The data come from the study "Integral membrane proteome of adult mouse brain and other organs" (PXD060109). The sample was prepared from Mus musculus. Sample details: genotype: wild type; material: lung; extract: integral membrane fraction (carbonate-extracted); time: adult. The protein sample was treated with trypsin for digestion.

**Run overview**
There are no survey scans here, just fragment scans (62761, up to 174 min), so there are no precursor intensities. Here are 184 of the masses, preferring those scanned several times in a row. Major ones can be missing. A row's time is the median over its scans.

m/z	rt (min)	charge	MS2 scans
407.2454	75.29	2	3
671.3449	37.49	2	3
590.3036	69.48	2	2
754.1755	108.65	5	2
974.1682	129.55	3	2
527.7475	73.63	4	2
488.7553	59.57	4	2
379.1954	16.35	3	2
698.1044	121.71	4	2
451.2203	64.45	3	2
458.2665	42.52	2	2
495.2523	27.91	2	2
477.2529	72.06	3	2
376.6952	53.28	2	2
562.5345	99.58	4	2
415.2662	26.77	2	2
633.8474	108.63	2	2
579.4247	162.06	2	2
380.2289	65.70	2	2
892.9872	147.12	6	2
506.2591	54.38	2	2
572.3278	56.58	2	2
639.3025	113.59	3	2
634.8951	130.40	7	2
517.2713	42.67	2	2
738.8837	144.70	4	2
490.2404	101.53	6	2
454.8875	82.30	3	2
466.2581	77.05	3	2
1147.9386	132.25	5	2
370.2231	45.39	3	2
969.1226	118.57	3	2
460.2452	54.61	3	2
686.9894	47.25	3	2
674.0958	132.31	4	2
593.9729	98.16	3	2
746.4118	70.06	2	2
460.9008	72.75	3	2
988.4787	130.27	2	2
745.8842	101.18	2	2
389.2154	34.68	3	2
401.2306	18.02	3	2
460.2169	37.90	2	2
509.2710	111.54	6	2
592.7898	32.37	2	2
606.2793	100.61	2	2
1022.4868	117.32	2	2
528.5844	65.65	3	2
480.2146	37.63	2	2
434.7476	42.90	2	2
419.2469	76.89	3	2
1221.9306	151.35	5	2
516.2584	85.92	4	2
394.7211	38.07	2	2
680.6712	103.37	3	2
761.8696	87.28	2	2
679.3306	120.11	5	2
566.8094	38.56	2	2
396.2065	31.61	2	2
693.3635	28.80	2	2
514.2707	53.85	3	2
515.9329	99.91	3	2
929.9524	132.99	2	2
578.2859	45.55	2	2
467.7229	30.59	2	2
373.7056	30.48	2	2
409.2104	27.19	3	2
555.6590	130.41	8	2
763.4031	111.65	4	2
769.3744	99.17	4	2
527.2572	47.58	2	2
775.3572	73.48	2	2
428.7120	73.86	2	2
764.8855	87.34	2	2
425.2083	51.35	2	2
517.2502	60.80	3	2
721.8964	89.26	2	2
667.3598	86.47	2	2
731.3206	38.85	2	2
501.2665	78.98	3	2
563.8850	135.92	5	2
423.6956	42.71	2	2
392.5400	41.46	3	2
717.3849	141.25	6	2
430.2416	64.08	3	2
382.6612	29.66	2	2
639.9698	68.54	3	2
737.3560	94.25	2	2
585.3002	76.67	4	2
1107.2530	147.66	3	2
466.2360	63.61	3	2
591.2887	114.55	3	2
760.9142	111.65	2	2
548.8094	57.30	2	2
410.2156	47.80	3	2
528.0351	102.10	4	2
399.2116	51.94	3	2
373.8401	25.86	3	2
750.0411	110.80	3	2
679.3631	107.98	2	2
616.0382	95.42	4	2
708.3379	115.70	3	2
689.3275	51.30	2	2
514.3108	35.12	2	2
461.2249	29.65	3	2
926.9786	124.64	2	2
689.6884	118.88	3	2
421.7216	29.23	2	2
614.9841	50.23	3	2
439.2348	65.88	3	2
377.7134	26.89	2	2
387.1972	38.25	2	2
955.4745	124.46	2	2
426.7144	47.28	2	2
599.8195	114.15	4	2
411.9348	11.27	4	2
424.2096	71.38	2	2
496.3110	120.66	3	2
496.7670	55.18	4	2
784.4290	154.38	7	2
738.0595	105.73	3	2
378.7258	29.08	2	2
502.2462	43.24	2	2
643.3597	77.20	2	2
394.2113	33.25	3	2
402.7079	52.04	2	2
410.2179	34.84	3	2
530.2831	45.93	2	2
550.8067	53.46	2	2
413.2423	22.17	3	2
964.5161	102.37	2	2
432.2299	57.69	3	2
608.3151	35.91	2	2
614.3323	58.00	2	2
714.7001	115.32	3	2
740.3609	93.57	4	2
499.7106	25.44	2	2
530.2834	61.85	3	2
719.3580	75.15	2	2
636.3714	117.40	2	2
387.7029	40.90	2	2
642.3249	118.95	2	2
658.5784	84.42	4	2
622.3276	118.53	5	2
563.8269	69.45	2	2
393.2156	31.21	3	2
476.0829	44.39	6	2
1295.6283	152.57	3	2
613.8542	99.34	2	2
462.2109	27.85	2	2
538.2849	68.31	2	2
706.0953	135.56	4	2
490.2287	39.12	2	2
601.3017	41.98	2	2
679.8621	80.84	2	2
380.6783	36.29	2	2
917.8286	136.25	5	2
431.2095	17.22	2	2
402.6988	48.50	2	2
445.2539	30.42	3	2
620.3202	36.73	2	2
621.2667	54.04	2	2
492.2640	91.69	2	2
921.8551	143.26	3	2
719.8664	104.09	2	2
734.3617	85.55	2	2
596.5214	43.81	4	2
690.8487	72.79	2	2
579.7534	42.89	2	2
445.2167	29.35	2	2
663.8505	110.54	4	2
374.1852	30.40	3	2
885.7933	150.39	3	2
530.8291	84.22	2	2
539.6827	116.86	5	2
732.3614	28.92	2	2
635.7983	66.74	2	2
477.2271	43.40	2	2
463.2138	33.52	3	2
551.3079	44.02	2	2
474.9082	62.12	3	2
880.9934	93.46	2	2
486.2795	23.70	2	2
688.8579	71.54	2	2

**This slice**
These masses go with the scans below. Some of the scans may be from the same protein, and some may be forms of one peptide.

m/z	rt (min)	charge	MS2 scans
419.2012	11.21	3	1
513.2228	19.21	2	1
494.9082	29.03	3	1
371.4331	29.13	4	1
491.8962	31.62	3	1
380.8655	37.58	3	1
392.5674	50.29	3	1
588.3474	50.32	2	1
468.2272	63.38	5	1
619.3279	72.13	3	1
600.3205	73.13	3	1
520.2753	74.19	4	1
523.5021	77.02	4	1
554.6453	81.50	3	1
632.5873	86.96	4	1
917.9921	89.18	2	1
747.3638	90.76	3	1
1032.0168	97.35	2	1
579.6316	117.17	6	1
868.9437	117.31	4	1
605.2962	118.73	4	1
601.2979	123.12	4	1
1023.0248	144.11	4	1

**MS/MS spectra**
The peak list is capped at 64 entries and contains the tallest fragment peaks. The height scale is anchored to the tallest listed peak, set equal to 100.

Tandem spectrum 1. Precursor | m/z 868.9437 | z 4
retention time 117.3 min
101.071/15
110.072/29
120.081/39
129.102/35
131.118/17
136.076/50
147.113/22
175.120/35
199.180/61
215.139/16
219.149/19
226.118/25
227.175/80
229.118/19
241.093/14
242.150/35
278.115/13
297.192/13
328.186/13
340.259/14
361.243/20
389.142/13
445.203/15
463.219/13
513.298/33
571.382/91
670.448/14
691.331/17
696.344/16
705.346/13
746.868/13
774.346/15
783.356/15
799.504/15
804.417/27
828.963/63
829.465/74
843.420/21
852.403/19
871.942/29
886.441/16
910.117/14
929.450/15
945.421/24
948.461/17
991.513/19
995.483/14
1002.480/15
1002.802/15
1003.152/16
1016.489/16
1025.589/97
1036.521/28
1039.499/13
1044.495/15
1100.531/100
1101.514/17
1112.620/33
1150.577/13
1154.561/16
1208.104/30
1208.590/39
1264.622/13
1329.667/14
Peak assignments: 175.120 (y1 +R); 945.421 (y8); 1044.495 (y9 +V); 696.344 (y12++ +PLH); 746.868 (y13++ +T); 871.942 (y15++ +HL); 929.450 (y16++ +D); 1036.521 (y18++ +TL); 1150.577 (y20++ +DI); 1208.104 (y21++ +D); 1264.622 (y22++ +I); 843.420 (y22+++); 886.441 (y23+++ +E); 910.117 (y24+++ +A); 1002.480 (y26+++ +YN); 227.175 (b2 +LL); 340.259 (b3 +L); 199.180 (a2); 242.150 (internal VAA); 101.071 (immonium Q); 110.072 (immonium H); 136.076 (immonium Y)
Interpretation: LLLQYNAEIDDITLDHLTPLHVAAHC(cam)GHHR
ID confidence: 0.99
Other candidates: none in contention
From: Ankyrin-1 (Ank1, Q02357)

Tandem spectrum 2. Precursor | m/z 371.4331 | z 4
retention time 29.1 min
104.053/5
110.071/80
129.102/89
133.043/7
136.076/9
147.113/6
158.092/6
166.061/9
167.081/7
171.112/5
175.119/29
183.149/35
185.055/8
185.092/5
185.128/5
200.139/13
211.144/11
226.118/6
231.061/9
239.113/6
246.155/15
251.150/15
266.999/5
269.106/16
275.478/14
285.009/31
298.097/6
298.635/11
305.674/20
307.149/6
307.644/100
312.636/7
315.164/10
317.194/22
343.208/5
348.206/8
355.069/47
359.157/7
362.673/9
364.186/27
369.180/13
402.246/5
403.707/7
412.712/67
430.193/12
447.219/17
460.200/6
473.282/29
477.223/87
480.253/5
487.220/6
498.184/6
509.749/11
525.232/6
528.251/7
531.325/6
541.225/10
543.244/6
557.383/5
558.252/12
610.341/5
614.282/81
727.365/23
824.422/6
Peak assignments: 175.119 (y1 +R); 246.155 (y2 +A); 317.194 (y3 +A); 477.223 (y4 +C(cam)); 239.113 (y4++); 614.282 (y5 +H); 307.644 (y5++); 727.365 (y6 +L); 364.186 (y6++); 824.422 (y7 +P); 412.712 (y7++); 275.478 (y7+++); 200.139 (b2 +AK); 315.164 (b3 +D); 430.193 (b4 +D); 558.252 (b5 +Q); 158.092 (y1-NH3); 460.200 (y4-NH3); 541.225 (b5-NH3); 183.149 (internal PL-CO); 211.144 (internal PL); 231.061 (internal DD); 251.150 (internal LH); 298.097 (internal HC(cam)); 359.157 (internal KDD); 110.071 (immonium H); 133.043 (immonium C(cam))
Interpretation: AKDDQTPLHC(cam)AAR
ID confidence: 0.99
Other candidates: none in contention
From: Ankyrin-1 (Ank1, Q02357)

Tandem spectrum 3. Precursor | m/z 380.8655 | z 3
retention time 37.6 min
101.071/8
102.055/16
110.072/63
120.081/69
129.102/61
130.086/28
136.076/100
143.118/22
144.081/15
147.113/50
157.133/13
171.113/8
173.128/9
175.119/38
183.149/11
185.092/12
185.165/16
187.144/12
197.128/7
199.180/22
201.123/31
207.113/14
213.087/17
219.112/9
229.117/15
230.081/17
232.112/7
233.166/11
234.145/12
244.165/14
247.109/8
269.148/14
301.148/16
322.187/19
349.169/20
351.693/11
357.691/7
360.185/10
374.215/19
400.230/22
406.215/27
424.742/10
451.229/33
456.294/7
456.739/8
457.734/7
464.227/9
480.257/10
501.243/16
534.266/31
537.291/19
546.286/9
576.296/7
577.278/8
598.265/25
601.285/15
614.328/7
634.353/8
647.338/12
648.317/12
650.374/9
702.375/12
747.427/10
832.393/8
Peak assignments: 175.119 (y1 +R); 464.227 (y4 +M(ox)AA); 601.285 (y5 +H); 301.148 (y5++); 357.691 (y6++ +L); 406.215 (y7++ +P); 456.739 (y8++ +T); 229.117 (b2 +VE); 400.230 (y4-CH4SO); 537.291 (y5-CH4SO); 269.148 (y5-CH4SO++); 650.374 (y6-CH4SO); 747.427 (y7-CH4SO); 374.215 (y7-CH4SO++); 424.742 (y8-CH4SO++); 201.123 (a2); 102.055 (immonium E); 110.072 (immonium H)
Interpretation: VETPLHM(ox)AAR
ID confidence: 0.99
Other candidates: none in contention
From: Ankyrin-1 (Ank1, Q02357)

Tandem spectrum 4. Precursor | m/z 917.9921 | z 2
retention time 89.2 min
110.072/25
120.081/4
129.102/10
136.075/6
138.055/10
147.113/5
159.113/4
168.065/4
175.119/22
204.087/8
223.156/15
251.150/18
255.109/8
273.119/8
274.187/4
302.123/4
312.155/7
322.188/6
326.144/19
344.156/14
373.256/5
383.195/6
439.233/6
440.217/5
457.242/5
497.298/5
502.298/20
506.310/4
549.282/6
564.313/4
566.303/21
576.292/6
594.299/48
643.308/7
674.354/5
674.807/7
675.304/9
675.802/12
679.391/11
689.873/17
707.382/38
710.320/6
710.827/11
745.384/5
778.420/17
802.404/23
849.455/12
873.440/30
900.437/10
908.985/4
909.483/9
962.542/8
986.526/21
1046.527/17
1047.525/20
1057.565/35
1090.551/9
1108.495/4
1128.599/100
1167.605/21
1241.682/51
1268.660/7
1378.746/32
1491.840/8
Peak assignments: 175.119 (y1 +R); 274.187 (y2 +V); 373.256 (y3 +V); 502.298 (y4 +E); 745.384 (y6 +QD); 802.404 (y7 +G); 873.440 (y8 +A); 986.526 (y9 +L); 1057.565 (y10 +A); 1128.599 (y11 +A); 1241.682 (y12 +I); 1378.746 (y13 +H); 689.873 (y13++); 1491.840 (y14 +L); 273.119 (b3 +GNT); 344.156 (b4 +A); 457.242 (b5 +L); 594.299 (b6 +H); 707.382 (b7 +I); 778.420 (b8 +A); 849.455 (b9 +A); 962.542 (b10 +L); 255.109 (b3-H2O); 326.144 (b4-H2O); 439.233 (b5-H2O); 440.217 (b5-NH3); 576.292 (b6-H2O); 566.303 (a6); 679.391 (a7); 908.985 (parent-H2O++); 909.483 (parent-NH3++); 223.156 (internal LH-CO); 251.150 (internal LH); 322.188 (internal ALH); 110.072 (immonium H)
Interpretation: GNTALHIAALAGQDEVVR
ID confidence: 0.99
Other candidates: none in contention
From: Ankyrin-1 (Ank1, Q02357)

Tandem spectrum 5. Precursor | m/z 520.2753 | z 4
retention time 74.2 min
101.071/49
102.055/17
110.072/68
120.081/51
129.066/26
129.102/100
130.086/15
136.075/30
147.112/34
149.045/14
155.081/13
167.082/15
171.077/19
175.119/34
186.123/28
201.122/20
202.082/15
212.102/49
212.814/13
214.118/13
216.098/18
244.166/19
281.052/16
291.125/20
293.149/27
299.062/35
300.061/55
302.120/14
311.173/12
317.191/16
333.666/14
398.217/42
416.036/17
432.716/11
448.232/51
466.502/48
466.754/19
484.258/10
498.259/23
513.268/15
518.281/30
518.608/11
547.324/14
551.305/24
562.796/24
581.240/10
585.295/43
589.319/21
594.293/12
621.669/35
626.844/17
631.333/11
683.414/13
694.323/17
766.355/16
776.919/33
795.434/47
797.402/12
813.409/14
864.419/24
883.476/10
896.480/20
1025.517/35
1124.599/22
Peak assignments: 175.119 (y1 +R); 317.191 (y3 +AA); 448.232 (y4 +M); 585.295 (y5 +H); 293.149 (y5++); 795.434 (y7 +PL); 398.217 (y7++); 896.480 (y8 +T); 1025.517 (y9 +E); 513.268 (y9++); 1124.599 (y10 +V); 562.796 (y10++); 626.844 (y11++ +K); 776.919 (y14++ +SNV); 518.281 (y14+++); 551.305 (y15+++ +V); 883.476 (y16++ +N); 589.319 (y16+++); 621.669 (y17+++ +P); 466.502 (y17++++); 129.066 (b2 +GA); 216.098 (b3 +S); 101.071 (a2); 186.123 (internal NV-CO); 202.082 (internal SN); 212.102 (internal PN); 214.118 (internal NV); 311.173 (internal PNV); 102.055 (immonium E); 110.072 (immonium H); 466.754 (y17++++ M+1)
Interpretation: GASPNVSNVKVETPLHMAAR
ID confidence: 0.99
Other candidates: none in contention
From: Ankyrin-1 (Ank1, Q02357)

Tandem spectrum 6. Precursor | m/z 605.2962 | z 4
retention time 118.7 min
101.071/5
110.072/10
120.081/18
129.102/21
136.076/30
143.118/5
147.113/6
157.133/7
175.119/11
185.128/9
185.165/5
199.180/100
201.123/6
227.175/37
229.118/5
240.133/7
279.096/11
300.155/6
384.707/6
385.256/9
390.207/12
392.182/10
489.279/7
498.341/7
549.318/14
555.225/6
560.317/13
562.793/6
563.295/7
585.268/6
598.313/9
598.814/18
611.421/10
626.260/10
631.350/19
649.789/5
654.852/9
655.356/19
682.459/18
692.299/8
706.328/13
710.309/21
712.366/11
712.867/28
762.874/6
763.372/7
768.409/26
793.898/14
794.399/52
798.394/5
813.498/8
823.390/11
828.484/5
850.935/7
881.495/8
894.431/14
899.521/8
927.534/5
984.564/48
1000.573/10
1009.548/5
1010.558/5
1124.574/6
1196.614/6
Peak assignments: 147.113 (y1 +K); 555.225 (y4 +C(cam)M(ox)T); 626.260 (y5 +A); 585.268 (y10++); 649.789 (y11++ +E); 706.328 (y12++ +L); 762.874 (y13++ +L); 798.394 (y14++ +A); 710.309 (b7); 823.390 (b8 +L); 894.431 (b9 +A); 598.313 (b17+++); 129.102 (y1-H2O); 692.299 (b7-H2O); 101.071 (immonium Q); 110.072 (immonium H); 763.372 (y13++ M+1)
Interpretation: EGHVDTALALLEKEASQAC(cam)M(ox)TK
ID confidence: 0.90
Other candidates: none in contention
From: Ankyrin-1 (Ank1, Q02357)
Further peaks fit a co-eluting peptide: LIGNMALLPLR (2+, m/z 605.87): 175.119 (y1); 227.175 (b2); 385.256 (y3); 498.341 (y4); 611.421 (y5); 682.459 (y6); 813.498 (y7); 984.564 (y9)

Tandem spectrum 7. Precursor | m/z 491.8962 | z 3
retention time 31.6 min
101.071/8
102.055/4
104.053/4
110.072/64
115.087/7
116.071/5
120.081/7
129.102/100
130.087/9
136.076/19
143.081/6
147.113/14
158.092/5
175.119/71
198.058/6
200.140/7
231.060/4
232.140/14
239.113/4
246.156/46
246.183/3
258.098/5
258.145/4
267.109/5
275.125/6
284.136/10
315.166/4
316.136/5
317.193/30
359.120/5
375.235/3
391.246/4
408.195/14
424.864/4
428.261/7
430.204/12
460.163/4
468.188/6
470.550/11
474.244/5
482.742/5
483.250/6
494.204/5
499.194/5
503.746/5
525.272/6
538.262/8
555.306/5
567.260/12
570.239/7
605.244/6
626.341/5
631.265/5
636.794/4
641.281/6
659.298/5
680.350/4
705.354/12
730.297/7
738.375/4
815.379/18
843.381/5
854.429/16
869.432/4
Against scan 2, the neutral mass is about 9.04 Da lighter. Recurring here: scan 2's b2, b3, y1, y2 and y3. Moved by the same mass, divided by the ion's charge: that scan's y4 to 468.188, y5 to 605.244, y7 to 815.379, y7++ to 408.195.
Peak assignments: 175.119 (y1 +R); 246.156 (y2 +A); 317.193 (y3 +A); 468.188 (y4 +C(triox)); 605.244 (y5 +H); 815.379 (y7 +PL); 408.195 (y7++); 200.140 (b2 +AK); 315.166 (b3 +D); 659.298 (b6 +DQT); 869.432 (b8 +PL); 503.746 (b9++ +H); 158.092 (y1-NH3); 641.281 (b6-H2O); 570.239 (b10-H2O++); 115.087 (internal AA-CO); 143.081 (internal AA); 231.060 (internal DD); 359.120 (internal DDQ); 499.194 (internal PLHC(triox)); 101.071 (immonium Q); 110.072 (immonium H)
Interpretation: AKDDQTPLHC(triox)AAR
ID confidence: 0.90
Other candidates: none in contention
From: Ankyrin-1 (Ank1, Q02357)

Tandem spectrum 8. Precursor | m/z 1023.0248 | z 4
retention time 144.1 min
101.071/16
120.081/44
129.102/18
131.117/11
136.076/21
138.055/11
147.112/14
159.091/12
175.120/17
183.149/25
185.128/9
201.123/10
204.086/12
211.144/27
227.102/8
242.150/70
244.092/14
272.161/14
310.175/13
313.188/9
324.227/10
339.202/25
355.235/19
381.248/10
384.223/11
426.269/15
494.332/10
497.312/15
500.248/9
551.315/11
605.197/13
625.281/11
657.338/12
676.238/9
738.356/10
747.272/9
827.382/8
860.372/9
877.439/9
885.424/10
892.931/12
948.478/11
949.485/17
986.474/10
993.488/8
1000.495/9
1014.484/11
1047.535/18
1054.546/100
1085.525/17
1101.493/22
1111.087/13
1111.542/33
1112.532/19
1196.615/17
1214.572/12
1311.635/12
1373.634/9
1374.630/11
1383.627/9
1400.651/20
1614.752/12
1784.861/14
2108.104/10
Peak assignments: 147.112 (y1 +K); 310.175 (y2 +Y); 551.315 (y4 +LQ); 877.439 (y6 +YY); 948.478 (y7 +A); 1085.525 (y8 +H); 1214.572 (y9 +E); 1400.651 (y10 +W); 1614.752 (y12 +DV); 1784.861 (y14 +GI); 892.931 (y14++); 949.485 (y15++ +L); 2108.104 (y17 +PL); 1054.546 (y17++); 1111.087 (y18++ +I); 242.150 (b2 +LQ); 355.235 (b3 +I); 426.269 (b4 +A); 497.312 (b5 +A); 657.338 (b6 +C(cam)); 986.474 (b9 +SNQ); 1101.493 (b10 +D); 1311.635 (b12 +PL); 129.102 (y1-H2O); 1383.627 (y10-NH3); 183.149 (internal PL-CO); 185.128 (internal IA); 211.144 (internal PL); 244.092 (internal QD); 272.161 (internal TGL); 313.188 (internal QIA); 324.227 (internal LIP); 339.202 (internal PLQ); 381.248 (internal GLIP); 384.223 (internal QIAA); 494.332 (internal PLLGI); 101.071 (immonium Q); 136.076 (immonium Y); 159.091 (immonium W)
Interpretation: LQIAAC(cam)SNQDPLQGTTGLIPLLGIDVWEHAYYLQYK
ID confidence: 0.99
Other candidates: none in contention
From: Superoxide dismutase [Mn], mitochondrial (Sod2, P09671)

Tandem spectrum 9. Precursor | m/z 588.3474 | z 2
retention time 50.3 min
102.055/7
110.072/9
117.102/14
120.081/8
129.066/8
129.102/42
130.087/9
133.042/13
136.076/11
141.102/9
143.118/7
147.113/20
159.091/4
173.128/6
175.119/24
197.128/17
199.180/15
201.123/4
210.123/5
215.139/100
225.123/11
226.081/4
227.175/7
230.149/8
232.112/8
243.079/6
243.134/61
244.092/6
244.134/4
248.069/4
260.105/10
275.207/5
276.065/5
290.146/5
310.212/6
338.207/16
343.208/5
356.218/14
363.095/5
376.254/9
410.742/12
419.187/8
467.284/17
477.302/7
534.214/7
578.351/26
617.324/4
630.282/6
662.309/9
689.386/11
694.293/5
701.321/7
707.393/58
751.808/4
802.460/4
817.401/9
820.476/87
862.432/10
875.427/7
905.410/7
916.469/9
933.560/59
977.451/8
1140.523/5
Peak assignments: 147.113 (y1 +K); 275.207 (y2 +K); 376.254 (y3 +T); 477.302 (y4 +T); 578.351 (y5 +T); 707.393 (y6 +E); 820.476 (y7 +L); 410.742 (y7++); 933.560 (y8 +I); 467.284 (y8++); 243.134 (b2 +EI); 356.218 (b3 +I); 129.102 (y1-H2O); 130.087 (y1-NH3); 689.386 (y6-H2O); 802.460 (y7-H2O); 225.123 (b2-H2O); 338.207 (b3-H2O); 102.055 (a1); 215.139 (a2); 199.180 (internal II-CO); 227.175 (internal II); 230.149 (internal TK)
Interpretation: EIILETTTKK
ID confidence: 0.99
Other candidates: none in contention
From: Ankyrin-1 (Ank1, Q02357)

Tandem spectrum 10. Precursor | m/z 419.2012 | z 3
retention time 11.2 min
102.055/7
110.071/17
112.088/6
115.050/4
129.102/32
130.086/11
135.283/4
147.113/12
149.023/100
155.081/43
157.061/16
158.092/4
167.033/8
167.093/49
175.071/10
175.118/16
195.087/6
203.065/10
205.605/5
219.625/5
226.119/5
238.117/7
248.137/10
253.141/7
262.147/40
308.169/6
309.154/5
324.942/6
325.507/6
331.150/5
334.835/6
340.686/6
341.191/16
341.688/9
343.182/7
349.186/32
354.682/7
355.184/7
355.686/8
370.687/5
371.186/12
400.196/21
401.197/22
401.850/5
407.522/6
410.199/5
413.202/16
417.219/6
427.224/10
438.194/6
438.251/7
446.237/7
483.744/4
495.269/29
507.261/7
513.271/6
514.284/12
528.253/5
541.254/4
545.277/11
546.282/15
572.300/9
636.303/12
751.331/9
Peak assignments: none
Interpretation: unassigned

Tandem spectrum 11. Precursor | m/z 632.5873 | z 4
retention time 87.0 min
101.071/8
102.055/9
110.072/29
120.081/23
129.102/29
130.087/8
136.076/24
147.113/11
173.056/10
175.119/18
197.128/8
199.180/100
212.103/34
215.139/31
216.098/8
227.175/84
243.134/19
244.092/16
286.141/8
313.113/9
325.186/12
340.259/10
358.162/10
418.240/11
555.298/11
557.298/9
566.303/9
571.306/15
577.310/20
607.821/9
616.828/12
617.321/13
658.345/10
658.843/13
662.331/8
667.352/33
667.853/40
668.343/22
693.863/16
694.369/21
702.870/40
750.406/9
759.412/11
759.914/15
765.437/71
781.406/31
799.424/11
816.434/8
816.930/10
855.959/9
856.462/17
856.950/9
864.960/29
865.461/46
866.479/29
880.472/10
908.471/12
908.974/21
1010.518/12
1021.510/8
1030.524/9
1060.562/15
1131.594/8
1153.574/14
Peak assignments: 175.119 (y1 +R); 418.240 (y4 +TAA); 555.298 (y5 +H); 765.437 (y7 +PL); 866.479 (y8 +T); 1060.562 (y10 +GH); 1131.594 (y11 +A); 566.303 (y11++); 616.828 (y12++ +T); 667.352 (y13++ +T); 702.870 (y14++ +A); 759.412 (y15++ +L); 816.434 (y16++ +N); 864.960 (y17++ +P); 908.471 (y18++ +S); 227.175 (b2 +LL); 340.259 (b3 +L); 799.424 (b8); 1010.518 (b10 +PN); 557.298 (y11-H2O++); 607.821 (y12-H2O++); 658.345 (y13-H2O++); 658.843 (y13-NH3++); 693.863 (y14-H2O++); 750.406 (y15-H2O++); 855.959 (y17-H2O++); 1021.510 (y21-NH3++); 694.369 (b7-H2O); 781.406 (b8-H2O); 199.180 (a2); 173.056 (internal N(deam)G); 212.103 (internal PN); 215.139 (internal LE-CO); 216.098 (internal GAS); 243.134 (internal LE); 244.092 (internal N(deam)GA); 325.186 (internal PNL); 358.162 (internal LEN(deam)); 102.055 (immonium E); 110.072 (immonium H); 667.853 (y13++ M+1); 759.914 (y15++ M+1); 816.930 (y16++ M+1); 856.462 (y17-H2O++ M+1); 865.461 (y17++ M+1); 908.974 (y18++ M+1)
Interpretation: LLLEN(deam)GASPNLATTAGHTPLHTAAR
ID confidence: 0.98
Other candidates: none in contention
From: Ankyrin-1 (Ank1, Q02357)

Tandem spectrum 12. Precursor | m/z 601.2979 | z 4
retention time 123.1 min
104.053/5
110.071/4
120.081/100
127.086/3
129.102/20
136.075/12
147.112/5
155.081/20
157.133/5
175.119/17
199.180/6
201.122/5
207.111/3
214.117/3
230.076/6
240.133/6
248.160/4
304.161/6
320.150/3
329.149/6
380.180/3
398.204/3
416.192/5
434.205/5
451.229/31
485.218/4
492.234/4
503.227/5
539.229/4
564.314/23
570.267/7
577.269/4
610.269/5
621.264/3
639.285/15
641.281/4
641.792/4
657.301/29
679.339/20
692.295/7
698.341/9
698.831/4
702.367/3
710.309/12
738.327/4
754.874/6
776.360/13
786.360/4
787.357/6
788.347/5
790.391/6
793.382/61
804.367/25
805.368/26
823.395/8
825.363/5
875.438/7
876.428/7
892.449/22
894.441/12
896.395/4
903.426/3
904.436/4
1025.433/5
Against scan 6, the neutral mass is about 15.99 Da lighter. The peaks in common include scan 6's b7, b8, b9 and y1. Moved by the same mass, divided by the ion's charge: that scan's y4 to 539.229, y5 to 610.269, y10++ to 577.269, y11++ to 641.792, y12++ to 698.341.
Peak assignments: 147.112 (y1 +K); 248.160 (y2 +T); 539.229 (y4 +C(cam)M); 610.269 (y5 +A); 738.327 (y6 +Q); 825.363 (y7 +S); 896.395 (y8 +A); 1025.433 (y9 +E); 577.269 (y10++ +K); 641.792 (y11++ +E); 698.341 (y12++ +L); 754.874 (y13++ +L); 790.391 (y14++ +A); 710.309 (b7); 823.395 (b8 +L); 894.441 (b9 +A); 129.102 (y1-H2O); 621.264 (b6-H2O); 692.295 (b7-H2O); 876.428 (b9-H2O); 104.053 (immonium M); 110.071 (immonium H)
Interpretation: EGHVDTALALLEKEASQAC(cam)MTK
ID confidence: 0.99
Other candidates: none in contention
From: Ankyrin-1 (Ank1, Q02357)

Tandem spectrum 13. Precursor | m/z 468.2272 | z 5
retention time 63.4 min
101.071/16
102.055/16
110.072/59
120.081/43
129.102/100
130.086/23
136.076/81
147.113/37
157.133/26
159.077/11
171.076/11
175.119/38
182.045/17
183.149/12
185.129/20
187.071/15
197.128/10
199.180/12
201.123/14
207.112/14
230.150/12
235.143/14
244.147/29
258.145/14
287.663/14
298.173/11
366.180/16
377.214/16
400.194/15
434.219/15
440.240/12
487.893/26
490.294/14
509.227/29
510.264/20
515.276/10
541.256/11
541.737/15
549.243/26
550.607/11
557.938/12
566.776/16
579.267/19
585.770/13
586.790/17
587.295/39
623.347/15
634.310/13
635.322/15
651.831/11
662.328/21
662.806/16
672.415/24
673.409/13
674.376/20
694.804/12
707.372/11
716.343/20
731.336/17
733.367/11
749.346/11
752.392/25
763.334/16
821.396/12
Peak assignments: 175.119 (y1 +R); 434.219 (y3 +C(cam)V); 549.243 (y4 +D); 662.328 (y5 +L); 400.194 (y6++ +H); 585.770 (y10++); 694.804 (y12++ +M(ox)A); 763.334 (y13++ +H); 509.227 (y13+++); 579.267 (y15+++ +PI); 230.150 (b2 +TK); 515.276 (b5 +N(deam)GL); 258.145 (b5++); 366.180 (b10+++); 541.737 (y9-NH3++); 662.806 (y12-CH4SO++); 731.336 (y13-CH4SO++); 298.173 (internal LSP); 101.071 (immonium Q); 110.072 (immonium H)
Interpretation: TKN(deam)GLSPIHM(ox)AAQGDHLDC(cam)VR
ID confidence: 0.90
Other candidates: none in contention
From: Ankyrin-1 (Ank1, Q02357)

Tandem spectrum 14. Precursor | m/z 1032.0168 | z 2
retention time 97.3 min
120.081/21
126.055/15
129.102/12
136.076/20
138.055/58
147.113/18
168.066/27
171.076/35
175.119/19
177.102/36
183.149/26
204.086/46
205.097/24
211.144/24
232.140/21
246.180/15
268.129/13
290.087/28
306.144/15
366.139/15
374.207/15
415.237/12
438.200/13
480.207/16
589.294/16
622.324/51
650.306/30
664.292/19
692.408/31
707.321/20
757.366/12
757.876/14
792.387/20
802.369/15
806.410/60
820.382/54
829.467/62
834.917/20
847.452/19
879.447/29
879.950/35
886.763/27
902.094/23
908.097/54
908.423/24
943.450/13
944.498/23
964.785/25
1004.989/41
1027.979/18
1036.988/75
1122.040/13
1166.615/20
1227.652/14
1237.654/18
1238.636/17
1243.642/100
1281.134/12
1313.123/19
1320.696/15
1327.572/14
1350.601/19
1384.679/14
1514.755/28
Peak assignments: 147.113 (y1 +K); 246.180 (y2 +V); 1166.615 (y10); 1237.654 (y11 +A); 1384.679 (y12 +M(ox)); 879.447 (y15++ +PLY); 205.097 (b2 +GF); 306.144 (b3 +T); 129.102 (y1-H2O); 1320.696 (y12-CH4SO); 847.452 (y15-CH4SO++); 177.102 (a2); 120.081 (immonium F); 136.076 (immonium Y); 879.950 (y15++ M+1)
Interpretation: GFTPLYM(ox)AAQENHLEVVK
ID confidence: 0.90
Other candidates: none in contention
From: Ankyrin-1 (Ank1, Q02357)

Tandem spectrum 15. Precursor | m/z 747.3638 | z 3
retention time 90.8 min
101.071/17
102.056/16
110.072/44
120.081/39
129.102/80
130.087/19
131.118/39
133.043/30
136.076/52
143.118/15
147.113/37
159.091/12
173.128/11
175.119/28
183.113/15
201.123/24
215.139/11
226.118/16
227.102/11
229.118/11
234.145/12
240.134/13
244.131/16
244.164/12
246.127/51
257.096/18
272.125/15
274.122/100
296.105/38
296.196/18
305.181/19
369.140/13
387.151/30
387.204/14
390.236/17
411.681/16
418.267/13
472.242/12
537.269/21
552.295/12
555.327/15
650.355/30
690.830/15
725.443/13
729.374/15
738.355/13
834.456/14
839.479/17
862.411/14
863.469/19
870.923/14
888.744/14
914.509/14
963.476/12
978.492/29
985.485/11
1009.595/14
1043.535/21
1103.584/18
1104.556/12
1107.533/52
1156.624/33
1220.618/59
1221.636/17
Peak assignments: 147.113 (y1 +K); 234.145 (y2 +S); 305.181 (y3 +A); 418.267 (y4 +L); 555.327 (y5 +H); 725.443 (y7 +GL); 839.479 (y8 +N); 1009.595 (y10 +GL); 870.923 (y16++); 272.125 (b3 +N(deam)GV); 387.151 (b4 +D); 129.102 (y1-H2O); 130.087 (y1-NH3); 201.123 (y4-NH3++); 862.411 (y16-NH3++); 369.140 (b4-H2O); 244.131 (a3); 101.071 (immonium Q); 110.072 (immonium H); 133.043 (immonium C(cam))
Interpretation: N(deam)GVDINTC(cam)NQNGLNGLHLASK
ID confidence: 0.95
Other candidates: none in contention
From: Ankyrin-1 (Ank1, Q02357)

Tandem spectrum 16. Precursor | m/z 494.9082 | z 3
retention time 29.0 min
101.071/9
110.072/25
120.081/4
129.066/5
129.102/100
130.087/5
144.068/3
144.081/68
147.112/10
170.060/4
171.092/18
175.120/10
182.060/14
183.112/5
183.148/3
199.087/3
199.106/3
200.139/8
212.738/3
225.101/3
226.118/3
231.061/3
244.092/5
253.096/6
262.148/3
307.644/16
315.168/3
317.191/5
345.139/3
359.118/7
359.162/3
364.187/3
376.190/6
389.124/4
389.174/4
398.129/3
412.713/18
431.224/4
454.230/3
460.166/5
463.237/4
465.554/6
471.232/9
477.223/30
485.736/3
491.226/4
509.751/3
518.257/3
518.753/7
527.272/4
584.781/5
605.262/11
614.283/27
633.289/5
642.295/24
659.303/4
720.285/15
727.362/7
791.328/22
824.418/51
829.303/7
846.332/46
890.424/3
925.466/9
Same neutral mass as scan 2, in a different charge state and at about the same time. Shared peaks include scan 2's y3, y4, y5, y5++, y6, y6++, y7 and y7++.
Peak assignments: 175.120 (y1 +R); 317.191 (y3 +AA); 477.223 (y4 +C(cam)); 614.283 (y5 +H); 307.644 (y5++); 727.362 (y6 +L); 364.187 (y6++); 824.418 (y7 +P); 412.713 (y7++); 925.466 (y8 +T); 463.237 (y8++); 527.272 (y9++ +Q); 584.781 (y10++ +D); 642.295 (y11++ +D); 471.232 (y12+++ +K); 200.139 (b2 +AK); 315.168 (b3 +D); 659.303 (b6 +DQT); 454.230 (y8-H2O++); 518.257 (y9-H2O++); 518.753 (y9-NH3++); 633.289 (y11-H2O++); 183.112 (b2-NH3); 345.139 (internal DQT); 359.118 (internal DDQ); 460.166 (internal DDQT); 101.071 (immonium Q); 110.072 (immonium H)
Interpretation: AKDDQTPLHC(cam)AAR
ID confidence: 0.99
Other candidates: none in contention
From: Ankyrin-1 (Ank1, Q02357)

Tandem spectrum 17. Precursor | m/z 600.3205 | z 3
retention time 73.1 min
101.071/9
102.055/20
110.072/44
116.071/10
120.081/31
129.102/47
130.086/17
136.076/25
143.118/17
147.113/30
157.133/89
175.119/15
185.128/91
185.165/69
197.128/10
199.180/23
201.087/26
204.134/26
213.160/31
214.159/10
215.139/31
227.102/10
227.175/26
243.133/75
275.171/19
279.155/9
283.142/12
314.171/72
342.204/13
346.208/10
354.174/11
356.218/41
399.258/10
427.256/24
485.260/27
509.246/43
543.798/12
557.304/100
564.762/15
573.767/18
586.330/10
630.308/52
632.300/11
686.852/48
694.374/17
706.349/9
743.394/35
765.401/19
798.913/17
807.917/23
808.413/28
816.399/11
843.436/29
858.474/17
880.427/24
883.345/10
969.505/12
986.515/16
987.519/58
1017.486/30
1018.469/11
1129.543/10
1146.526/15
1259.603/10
Peak assignments: 147.113 (y1 +K); 204.134 (y2 +G); 275.171 (y3 +A); 346.208 (y4 +A); 557.304 (y6 +PN); 279.155 (y6++); 765.401 (y8 +AH); 880.427 (y9 +D); 1017.486 (y10 +H); 509.246 (y10++); 1146.526 (y11 +E); 573.767 (y11++); 1259.603 (y12 +L); 630.308 (y12++); 686.852 (y13++ +L); 743.394 (y14++ +L); 807.917 (y15++ +E); 843.436 (y16++ +A); 185.128 (b2 +LA); 314.171 (b3 +E); 427.256 (b4 +L); 129.102 (y1-H2O); 130.086 (y1-NH3); 564.762 (y11-H2O++); 798.913 (y15-H2O++); 157.133 (a2); 399.258 (a4); 199.180 (internal LL-CO); 201.087 (internal AE); 215.139 (internal EL-CO); 227.175 (internal LL); 243.133 (internal EL); 283.142 (internal PNA); 356.218 (internal ELL); 102.055 (immonium E); 110.072 (immonium H); 808.413 (y15++ M+1)
Interpretation: LAELLLEHDAHPNAAGK
ID confidence: 0.99
Other candidates: none in contention
From: Ankyrin-1 (Ank1, Q02357)

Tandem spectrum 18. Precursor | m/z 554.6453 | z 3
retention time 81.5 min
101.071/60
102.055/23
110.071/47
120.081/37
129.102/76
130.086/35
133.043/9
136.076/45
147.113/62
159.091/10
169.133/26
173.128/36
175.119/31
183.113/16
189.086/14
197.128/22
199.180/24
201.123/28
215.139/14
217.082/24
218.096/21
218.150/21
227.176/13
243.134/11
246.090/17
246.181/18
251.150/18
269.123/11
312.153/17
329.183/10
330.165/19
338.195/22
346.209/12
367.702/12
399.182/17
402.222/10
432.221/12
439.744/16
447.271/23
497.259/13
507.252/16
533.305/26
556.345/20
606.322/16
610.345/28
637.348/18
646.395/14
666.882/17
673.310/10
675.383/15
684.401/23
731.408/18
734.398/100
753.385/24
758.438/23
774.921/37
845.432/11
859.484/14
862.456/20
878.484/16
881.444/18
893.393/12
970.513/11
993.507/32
Peak assignments: 147.113 (y1 +K); 218.150 (y2 +A); 346.209 (y3 +Q); 556.345 (y5 +PI); 684.401 (y7 +GA); 878.484 (y8 +H(cam)); 439.744 (y8++); 993.507 (y9 +D); 497.259 (y9++); 610.345 (y11++ +LL); 666.882 (y12++ +I); 731.408 (y13++ +E); 774.921 (y14++ +S); 201.123 (b2 +IS); 330.165 (b3 +E); 129.102 (y1-H2O); 130.086 (y1-NH3); 329.183 (y3-NH3); 183.113 (b2-H2O); 312.153 (b3-H2O); 173.128 (a2); 101.071 (immonium Q); 102.055 (immonium E); 110.071 (immonium H)
Interpretation: ISEILLDH(cam)GAPIQAK
ID confidence: 0.75
Other candidates: none in contention
From: Ankyrin-1 (Ank1, Q02357), if the peptide is right

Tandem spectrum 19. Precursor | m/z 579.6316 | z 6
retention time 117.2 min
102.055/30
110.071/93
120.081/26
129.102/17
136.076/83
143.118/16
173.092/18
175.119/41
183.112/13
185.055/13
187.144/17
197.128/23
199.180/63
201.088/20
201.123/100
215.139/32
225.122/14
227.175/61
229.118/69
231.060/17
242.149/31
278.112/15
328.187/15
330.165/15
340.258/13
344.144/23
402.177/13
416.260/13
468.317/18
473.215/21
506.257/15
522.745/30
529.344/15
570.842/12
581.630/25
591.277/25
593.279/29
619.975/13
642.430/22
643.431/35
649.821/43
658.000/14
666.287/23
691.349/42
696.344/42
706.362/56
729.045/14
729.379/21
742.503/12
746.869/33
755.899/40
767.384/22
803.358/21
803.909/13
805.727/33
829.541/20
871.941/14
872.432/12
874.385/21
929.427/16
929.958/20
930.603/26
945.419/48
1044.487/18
Same neutral mass as scan 1, at another charge and at about the same time. The peaks in common include scan 1's b2, b3, y1, y8, y9, y12++, y13++ and y15++.
Peak assignments: 175.119 (y1 +R); 225.122 (y3++ +HH); 506.257 (y4 +G); 666.287 (y5 +C(cam)); 402.177 (y6++ +H); 874.385 (y7 +A); 945.419 (y8 +A); 473.215 (y8++); 1044.487 (y9 +V); 522.745 (y9++); 591.277 (y10++ +H); 696.344 (y12++ +PL); 746.869 (y13++ +T); 871.941 (y15++ +HL); 581.630 (y15+++); 619.975 (y16+++ +D); 691.349 (y18+++ +TL); 729.045 (y19+++ +I); 767.384 (y20+++ +D); 805.727 (y21+++ +D); 227.175 (b2 +LL); 340.258 (b3 +L); 468.317 (b4 +Q); 199.180 (a2); 173.092 (internal AE-CO); 187.144 (internal IT-CO); 197.128 (internal IT-H2O); 201.088 (internal AE); 201.123 (internal ID-CO); 215.139 (internal IT); 229.118 (internal ID); 231.060 (internal DD); 242.149 (internal LQ); 278.112 (internal YN); 330.165 (internal DIT); 344.144 (internal IDD); 102.055 (immonium E); 110.071 (immonium H); 136.076 (immonium Y); 729.379 (y19+++ M+1)
Interpretation: LLLQYNAEIDDITLDHLTPLHVAAHC(cam)GHHR
ID confidence: 0.99
Other candidates: none in contention
From: Ankyrin-1 (Ank1, Q02357)

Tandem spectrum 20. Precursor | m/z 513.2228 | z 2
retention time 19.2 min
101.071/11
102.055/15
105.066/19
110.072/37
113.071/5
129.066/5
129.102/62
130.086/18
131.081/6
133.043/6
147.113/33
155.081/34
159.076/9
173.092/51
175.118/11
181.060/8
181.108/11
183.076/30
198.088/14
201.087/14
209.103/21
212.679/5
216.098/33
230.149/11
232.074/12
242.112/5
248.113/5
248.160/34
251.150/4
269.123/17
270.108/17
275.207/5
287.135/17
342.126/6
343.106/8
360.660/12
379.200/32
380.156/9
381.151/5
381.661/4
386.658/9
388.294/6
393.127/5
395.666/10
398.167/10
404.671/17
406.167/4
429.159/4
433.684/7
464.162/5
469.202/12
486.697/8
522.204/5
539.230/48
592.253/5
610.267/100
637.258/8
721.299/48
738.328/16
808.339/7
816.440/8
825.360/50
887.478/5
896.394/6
Against scan 12, this peptide measures about 1376.73 Da lighter. The peaks in common include scan 12's y1, y2, y4, y5, y6, y7 and y8.
Peak assignments: 147.113 (y1 +K); 248.160 (y2 +T); 379.200 (y3 +M); 539.230 (y4 +C(cam)); 610.267 (y5 +A); 738.328 (y6 +Q); 825.360 (y7 +S); 896.394 (y8 +A); 201.087 (b2 +EA); 129.102 (y1-H2O); 130.086 (y1-NH3); 230.149 (y2-H2O); 522.204 (y4-NH3); 592.253 (y5-H2O); 721.299 (y6-NH3); 360.660 (y6-H2O++); 808.339 (y7-NH3); 404.671 (y7-NH3++); 183.076 (b2-H2O); 270.108 (b3-H2O); 398.167 (b4-H2O); 469.202 (b5-H2O); 102.055 (a1); 173.092 (a2); 131.081 (internal AS-CO); 159.076 (internal AS); 198.088 (internal SQ-H2O); 216.098 (internal SQ); 232.074 (internal AC(cam)); 269.123 (internal ASQ-H2O); 287.135 (internal ASQ); 393.127 (internal C(cam)MT); 464.162 (internal AC(cam)MT); 101.071 (immonium Q); 133.043 (immonium C(cam))
Interpretation: EASQAC(cam)MTK
ID confidence: 0.99
Other candidates: none in contention
From: Ankyrin-1 (Ank1, Q02357)

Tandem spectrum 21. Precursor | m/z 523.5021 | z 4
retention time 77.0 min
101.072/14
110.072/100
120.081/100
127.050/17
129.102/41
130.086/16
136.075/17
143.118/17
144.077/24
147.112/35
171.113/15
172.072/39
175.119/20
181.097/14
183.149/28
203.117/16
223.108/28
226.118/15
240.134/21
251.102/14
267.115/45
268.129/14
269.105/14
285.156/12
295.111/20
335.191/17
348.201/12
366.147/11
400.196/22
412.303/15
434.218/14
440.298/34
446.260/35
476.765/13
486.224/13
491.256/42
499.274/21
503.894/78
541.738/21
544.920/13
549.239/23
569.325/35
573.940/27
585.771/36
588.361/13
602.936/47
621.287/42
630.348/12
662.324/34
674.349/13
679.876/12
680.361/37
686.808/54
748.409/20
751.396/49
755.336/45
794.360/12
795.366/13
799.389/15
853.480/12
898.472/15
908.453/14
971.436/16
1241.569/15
Against scan 13, this peptide measures about 246.12 Da lighter. Recurring here: that scan's y1, y3, y4, y5, y6++ and y10++.
Peak assignments: 175.119 (y1 +R); 434.218 (y3 +C(cam)V); 549.239 (y4 +D); 662.324 (y5 +L); 799.389 (y6 +H); 400.196 (y6++); 971.436 (y8 +GD); 486.224 (y8++); 585.771 (y10++ +AQ); 1241.569 (y11 +A); 621.287 (y11++); 686.808 (y12++ +M); 755.336 (y13++ +H); 503.894 (y13+++); 573.940 (y15+++ +PI); 172.072 (b2 +NG); 285.156 (b3 +L); 541.738 (y9-NH3++); 268.129 (b3-NH3); 144.077 (a2); 348.201 (internal PIH); 101.072 (immonium Q); 110.072 (immonium H)
Interpretation: NGLSPIHMAAQGDHLDC(cam)VR
ID confidence: 0.99
Other candidates: none in contention
From: Ankyrin-1 (Ank1, Q02357)
Further peaks fit a co-eluting peptide: M(ox)FASFPTTK (2+, m/z 523.25): 147.112 (y1); 295.111 (b2); 366.147 (b3); 446.260 (y4); 680.361 (y6); 751.396 (y7); 898.472 (y8)

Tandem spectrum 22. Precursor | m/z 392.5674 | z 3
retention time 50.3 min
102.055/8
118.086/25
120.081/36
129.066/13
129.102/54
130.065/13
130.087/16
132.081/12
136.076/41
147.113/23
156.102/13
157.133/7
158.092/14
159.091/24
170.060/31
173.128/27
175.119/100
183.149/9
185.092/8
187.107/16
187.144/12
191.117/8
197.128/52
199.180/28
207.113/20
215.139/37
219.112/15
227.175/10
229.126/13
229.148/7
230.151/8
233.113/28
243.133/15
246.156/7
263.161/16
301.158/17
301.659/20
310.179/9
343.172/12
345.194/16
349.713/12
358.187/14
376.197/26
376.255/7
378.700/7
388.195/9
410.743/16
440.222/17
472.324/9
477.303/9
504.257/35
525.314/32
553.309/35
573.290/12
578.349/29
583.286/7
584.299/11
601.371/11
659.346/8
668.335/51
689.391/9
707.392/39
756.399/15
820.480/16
Same neutral mass as scan 9, in a different charge state and at about the same time. Recurring here: that scan's b2, y1, y3, y4, y5, y6, y7 and y7++.
Peak assignments: 147.113 (y1 +K); 376.255 (y3 +TK); 477.303 (y4 +T); 578.349 (y5 +T); 707.392 (y6 +E); 820.480 (y7 +L); 410.743 (y7++); 243.133 (b2 +EI); 129.102 (y1-H2O); 130.087 (y1-NH3); 230.151 (y4-H2O++); 345.194 (y6-H2O++); 102.055 (a1); 215.139 (a2)
Interpretation: EIILETTTKK
ID confidence: 0.99
Other candidates: none in contention
From: Ankyrin-1 (Ank1, Q02357)

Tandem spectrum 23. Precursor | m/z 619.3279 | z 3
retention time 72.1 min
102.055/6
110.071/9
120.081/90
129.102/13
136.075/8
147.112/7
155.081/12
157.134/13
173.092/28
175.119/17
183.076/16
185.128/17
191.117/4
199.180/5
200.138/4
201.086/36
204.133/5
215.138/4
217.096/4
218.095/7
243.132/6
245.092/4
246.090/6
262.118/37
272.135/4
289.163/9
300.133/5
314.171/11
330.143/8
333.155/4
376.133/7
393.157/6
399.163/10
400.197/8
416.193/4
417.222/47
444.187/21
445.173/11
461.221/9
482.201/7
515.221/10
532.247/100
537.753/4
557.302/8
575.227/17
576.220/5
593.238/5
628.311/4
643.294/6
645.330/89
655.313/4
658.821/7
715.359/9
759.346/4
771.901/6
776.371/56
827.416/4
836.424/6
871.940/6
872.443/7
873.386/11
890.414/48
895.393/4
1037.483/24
Peak assignments: 147.112 (y1 +K); 204.133 (y2 +G); 557.302 (y6); 537.753 (y10++); 658.821 (y12++ +LE); 715.359 (y13++ +L); 771.901 (y14++ +L); 836.424 (y15++ +E); 871.940 (y16++ +A); 185.128 (b2 +LA); 314.171 (b3 +E); 129.102 (y1-H2O); 827.416 (y15-H2O++); 157.134 (a2); 102.055 (immonium E); 110.071 (immonium H); 872.443 (y16++ M+1)
Interpretation: LAELLLEHDAH(cam)PNAAGK
ID confidence: 0.20
Other candidates: LAELLLEH(cam)DAHPNAAGK 0.15
Same sequence; the site is what is uncertain.
From: Ankyrin-1 (Ank1, Q02357), if the peptide is right

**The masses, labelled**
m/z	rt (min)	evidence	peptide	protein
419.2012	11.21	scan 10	unlabelled	-
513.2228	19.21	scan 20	EASQAC(cam)MTK	Ank1
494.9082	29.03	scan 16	AKDDQTPLHC(cam)AAR	Ank1
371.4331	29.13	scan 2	AKDDQTPLHC(cam)AAR	Ank1
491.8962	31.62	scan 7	AKDDQTPLHC(triox)AAR	Ank1
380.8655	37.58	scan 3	VETPLHM(ox)AAR	Ank1
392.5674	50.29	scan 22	EIILETTTKK	Ank1
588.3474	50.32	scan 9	EIILETTTKK	Ank1
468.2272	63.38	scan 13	TKN(deam)GLSPIHM(ox)AAQGDHLDC(cam)VR	Ank1
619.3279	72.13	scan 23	LAELLLEHDAH(cam)PNAAGK (only a guess)	Ank1, if the peptide is right
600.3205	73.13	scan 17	LAELLLEHDAHPNAAGK	Ank1
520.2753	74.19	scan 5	GASPNVSNVKVETPLHMAAR	Ank1
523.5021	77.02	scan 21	NGLSPIHMAAQGDHLDC(cam)VR	Ank1
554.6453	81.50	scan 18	ISEILLDH(cam)GAPIQAK (uncertain)	Ank1, if the peptide is right
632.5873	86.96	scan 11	LLLEN(deam)GASPNLATTAGHTPLHTAAR	Ank1
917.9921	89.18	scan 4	GNTALHIAALAGQDEVVR	Ank1
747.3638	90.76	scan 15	N(deam)GVDINTC(cam)NQNGLNGLHLASK	Ank1
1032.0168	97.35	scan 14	GFTPLYM(ox)AAQENHLEVVK	Ank1
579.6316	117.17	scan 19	LLLQYNAEIDDITLDHLTPLHVAAHC(cam)GHHR	Ank1
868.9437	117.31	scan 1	LLLQYNAEIDDITLDHLTPLHVAAHC(cam)GHHR	Ank1
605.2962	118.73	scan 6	EGHVDTALALLEKEASQAC(cam)M(ox)TK	Ank1
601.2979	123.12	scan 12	EGHVDTALALLEKEASQAC(cam)MTK	Ank1
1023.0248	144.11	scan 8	LQIAAC(cam)SNQDPLQGTTGLIPLLGIDVWEHAYYLQYK	Sod2

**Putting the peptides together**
- Scans 1, 2, 3, 4, 5, 6, 7, 9, 11, 12, 13, 14, 15, 16, 17, 19, 20, 21 and 22: 14 peptides of Ankyrin-1 (Ank1, Q02357). These scans cover residues 30-50, 64-91, 107-124, 298-348, 423-442, 463-475, 484-530 and 547-563 of its 1862 residues. Scans 18 and 23 may belong here too.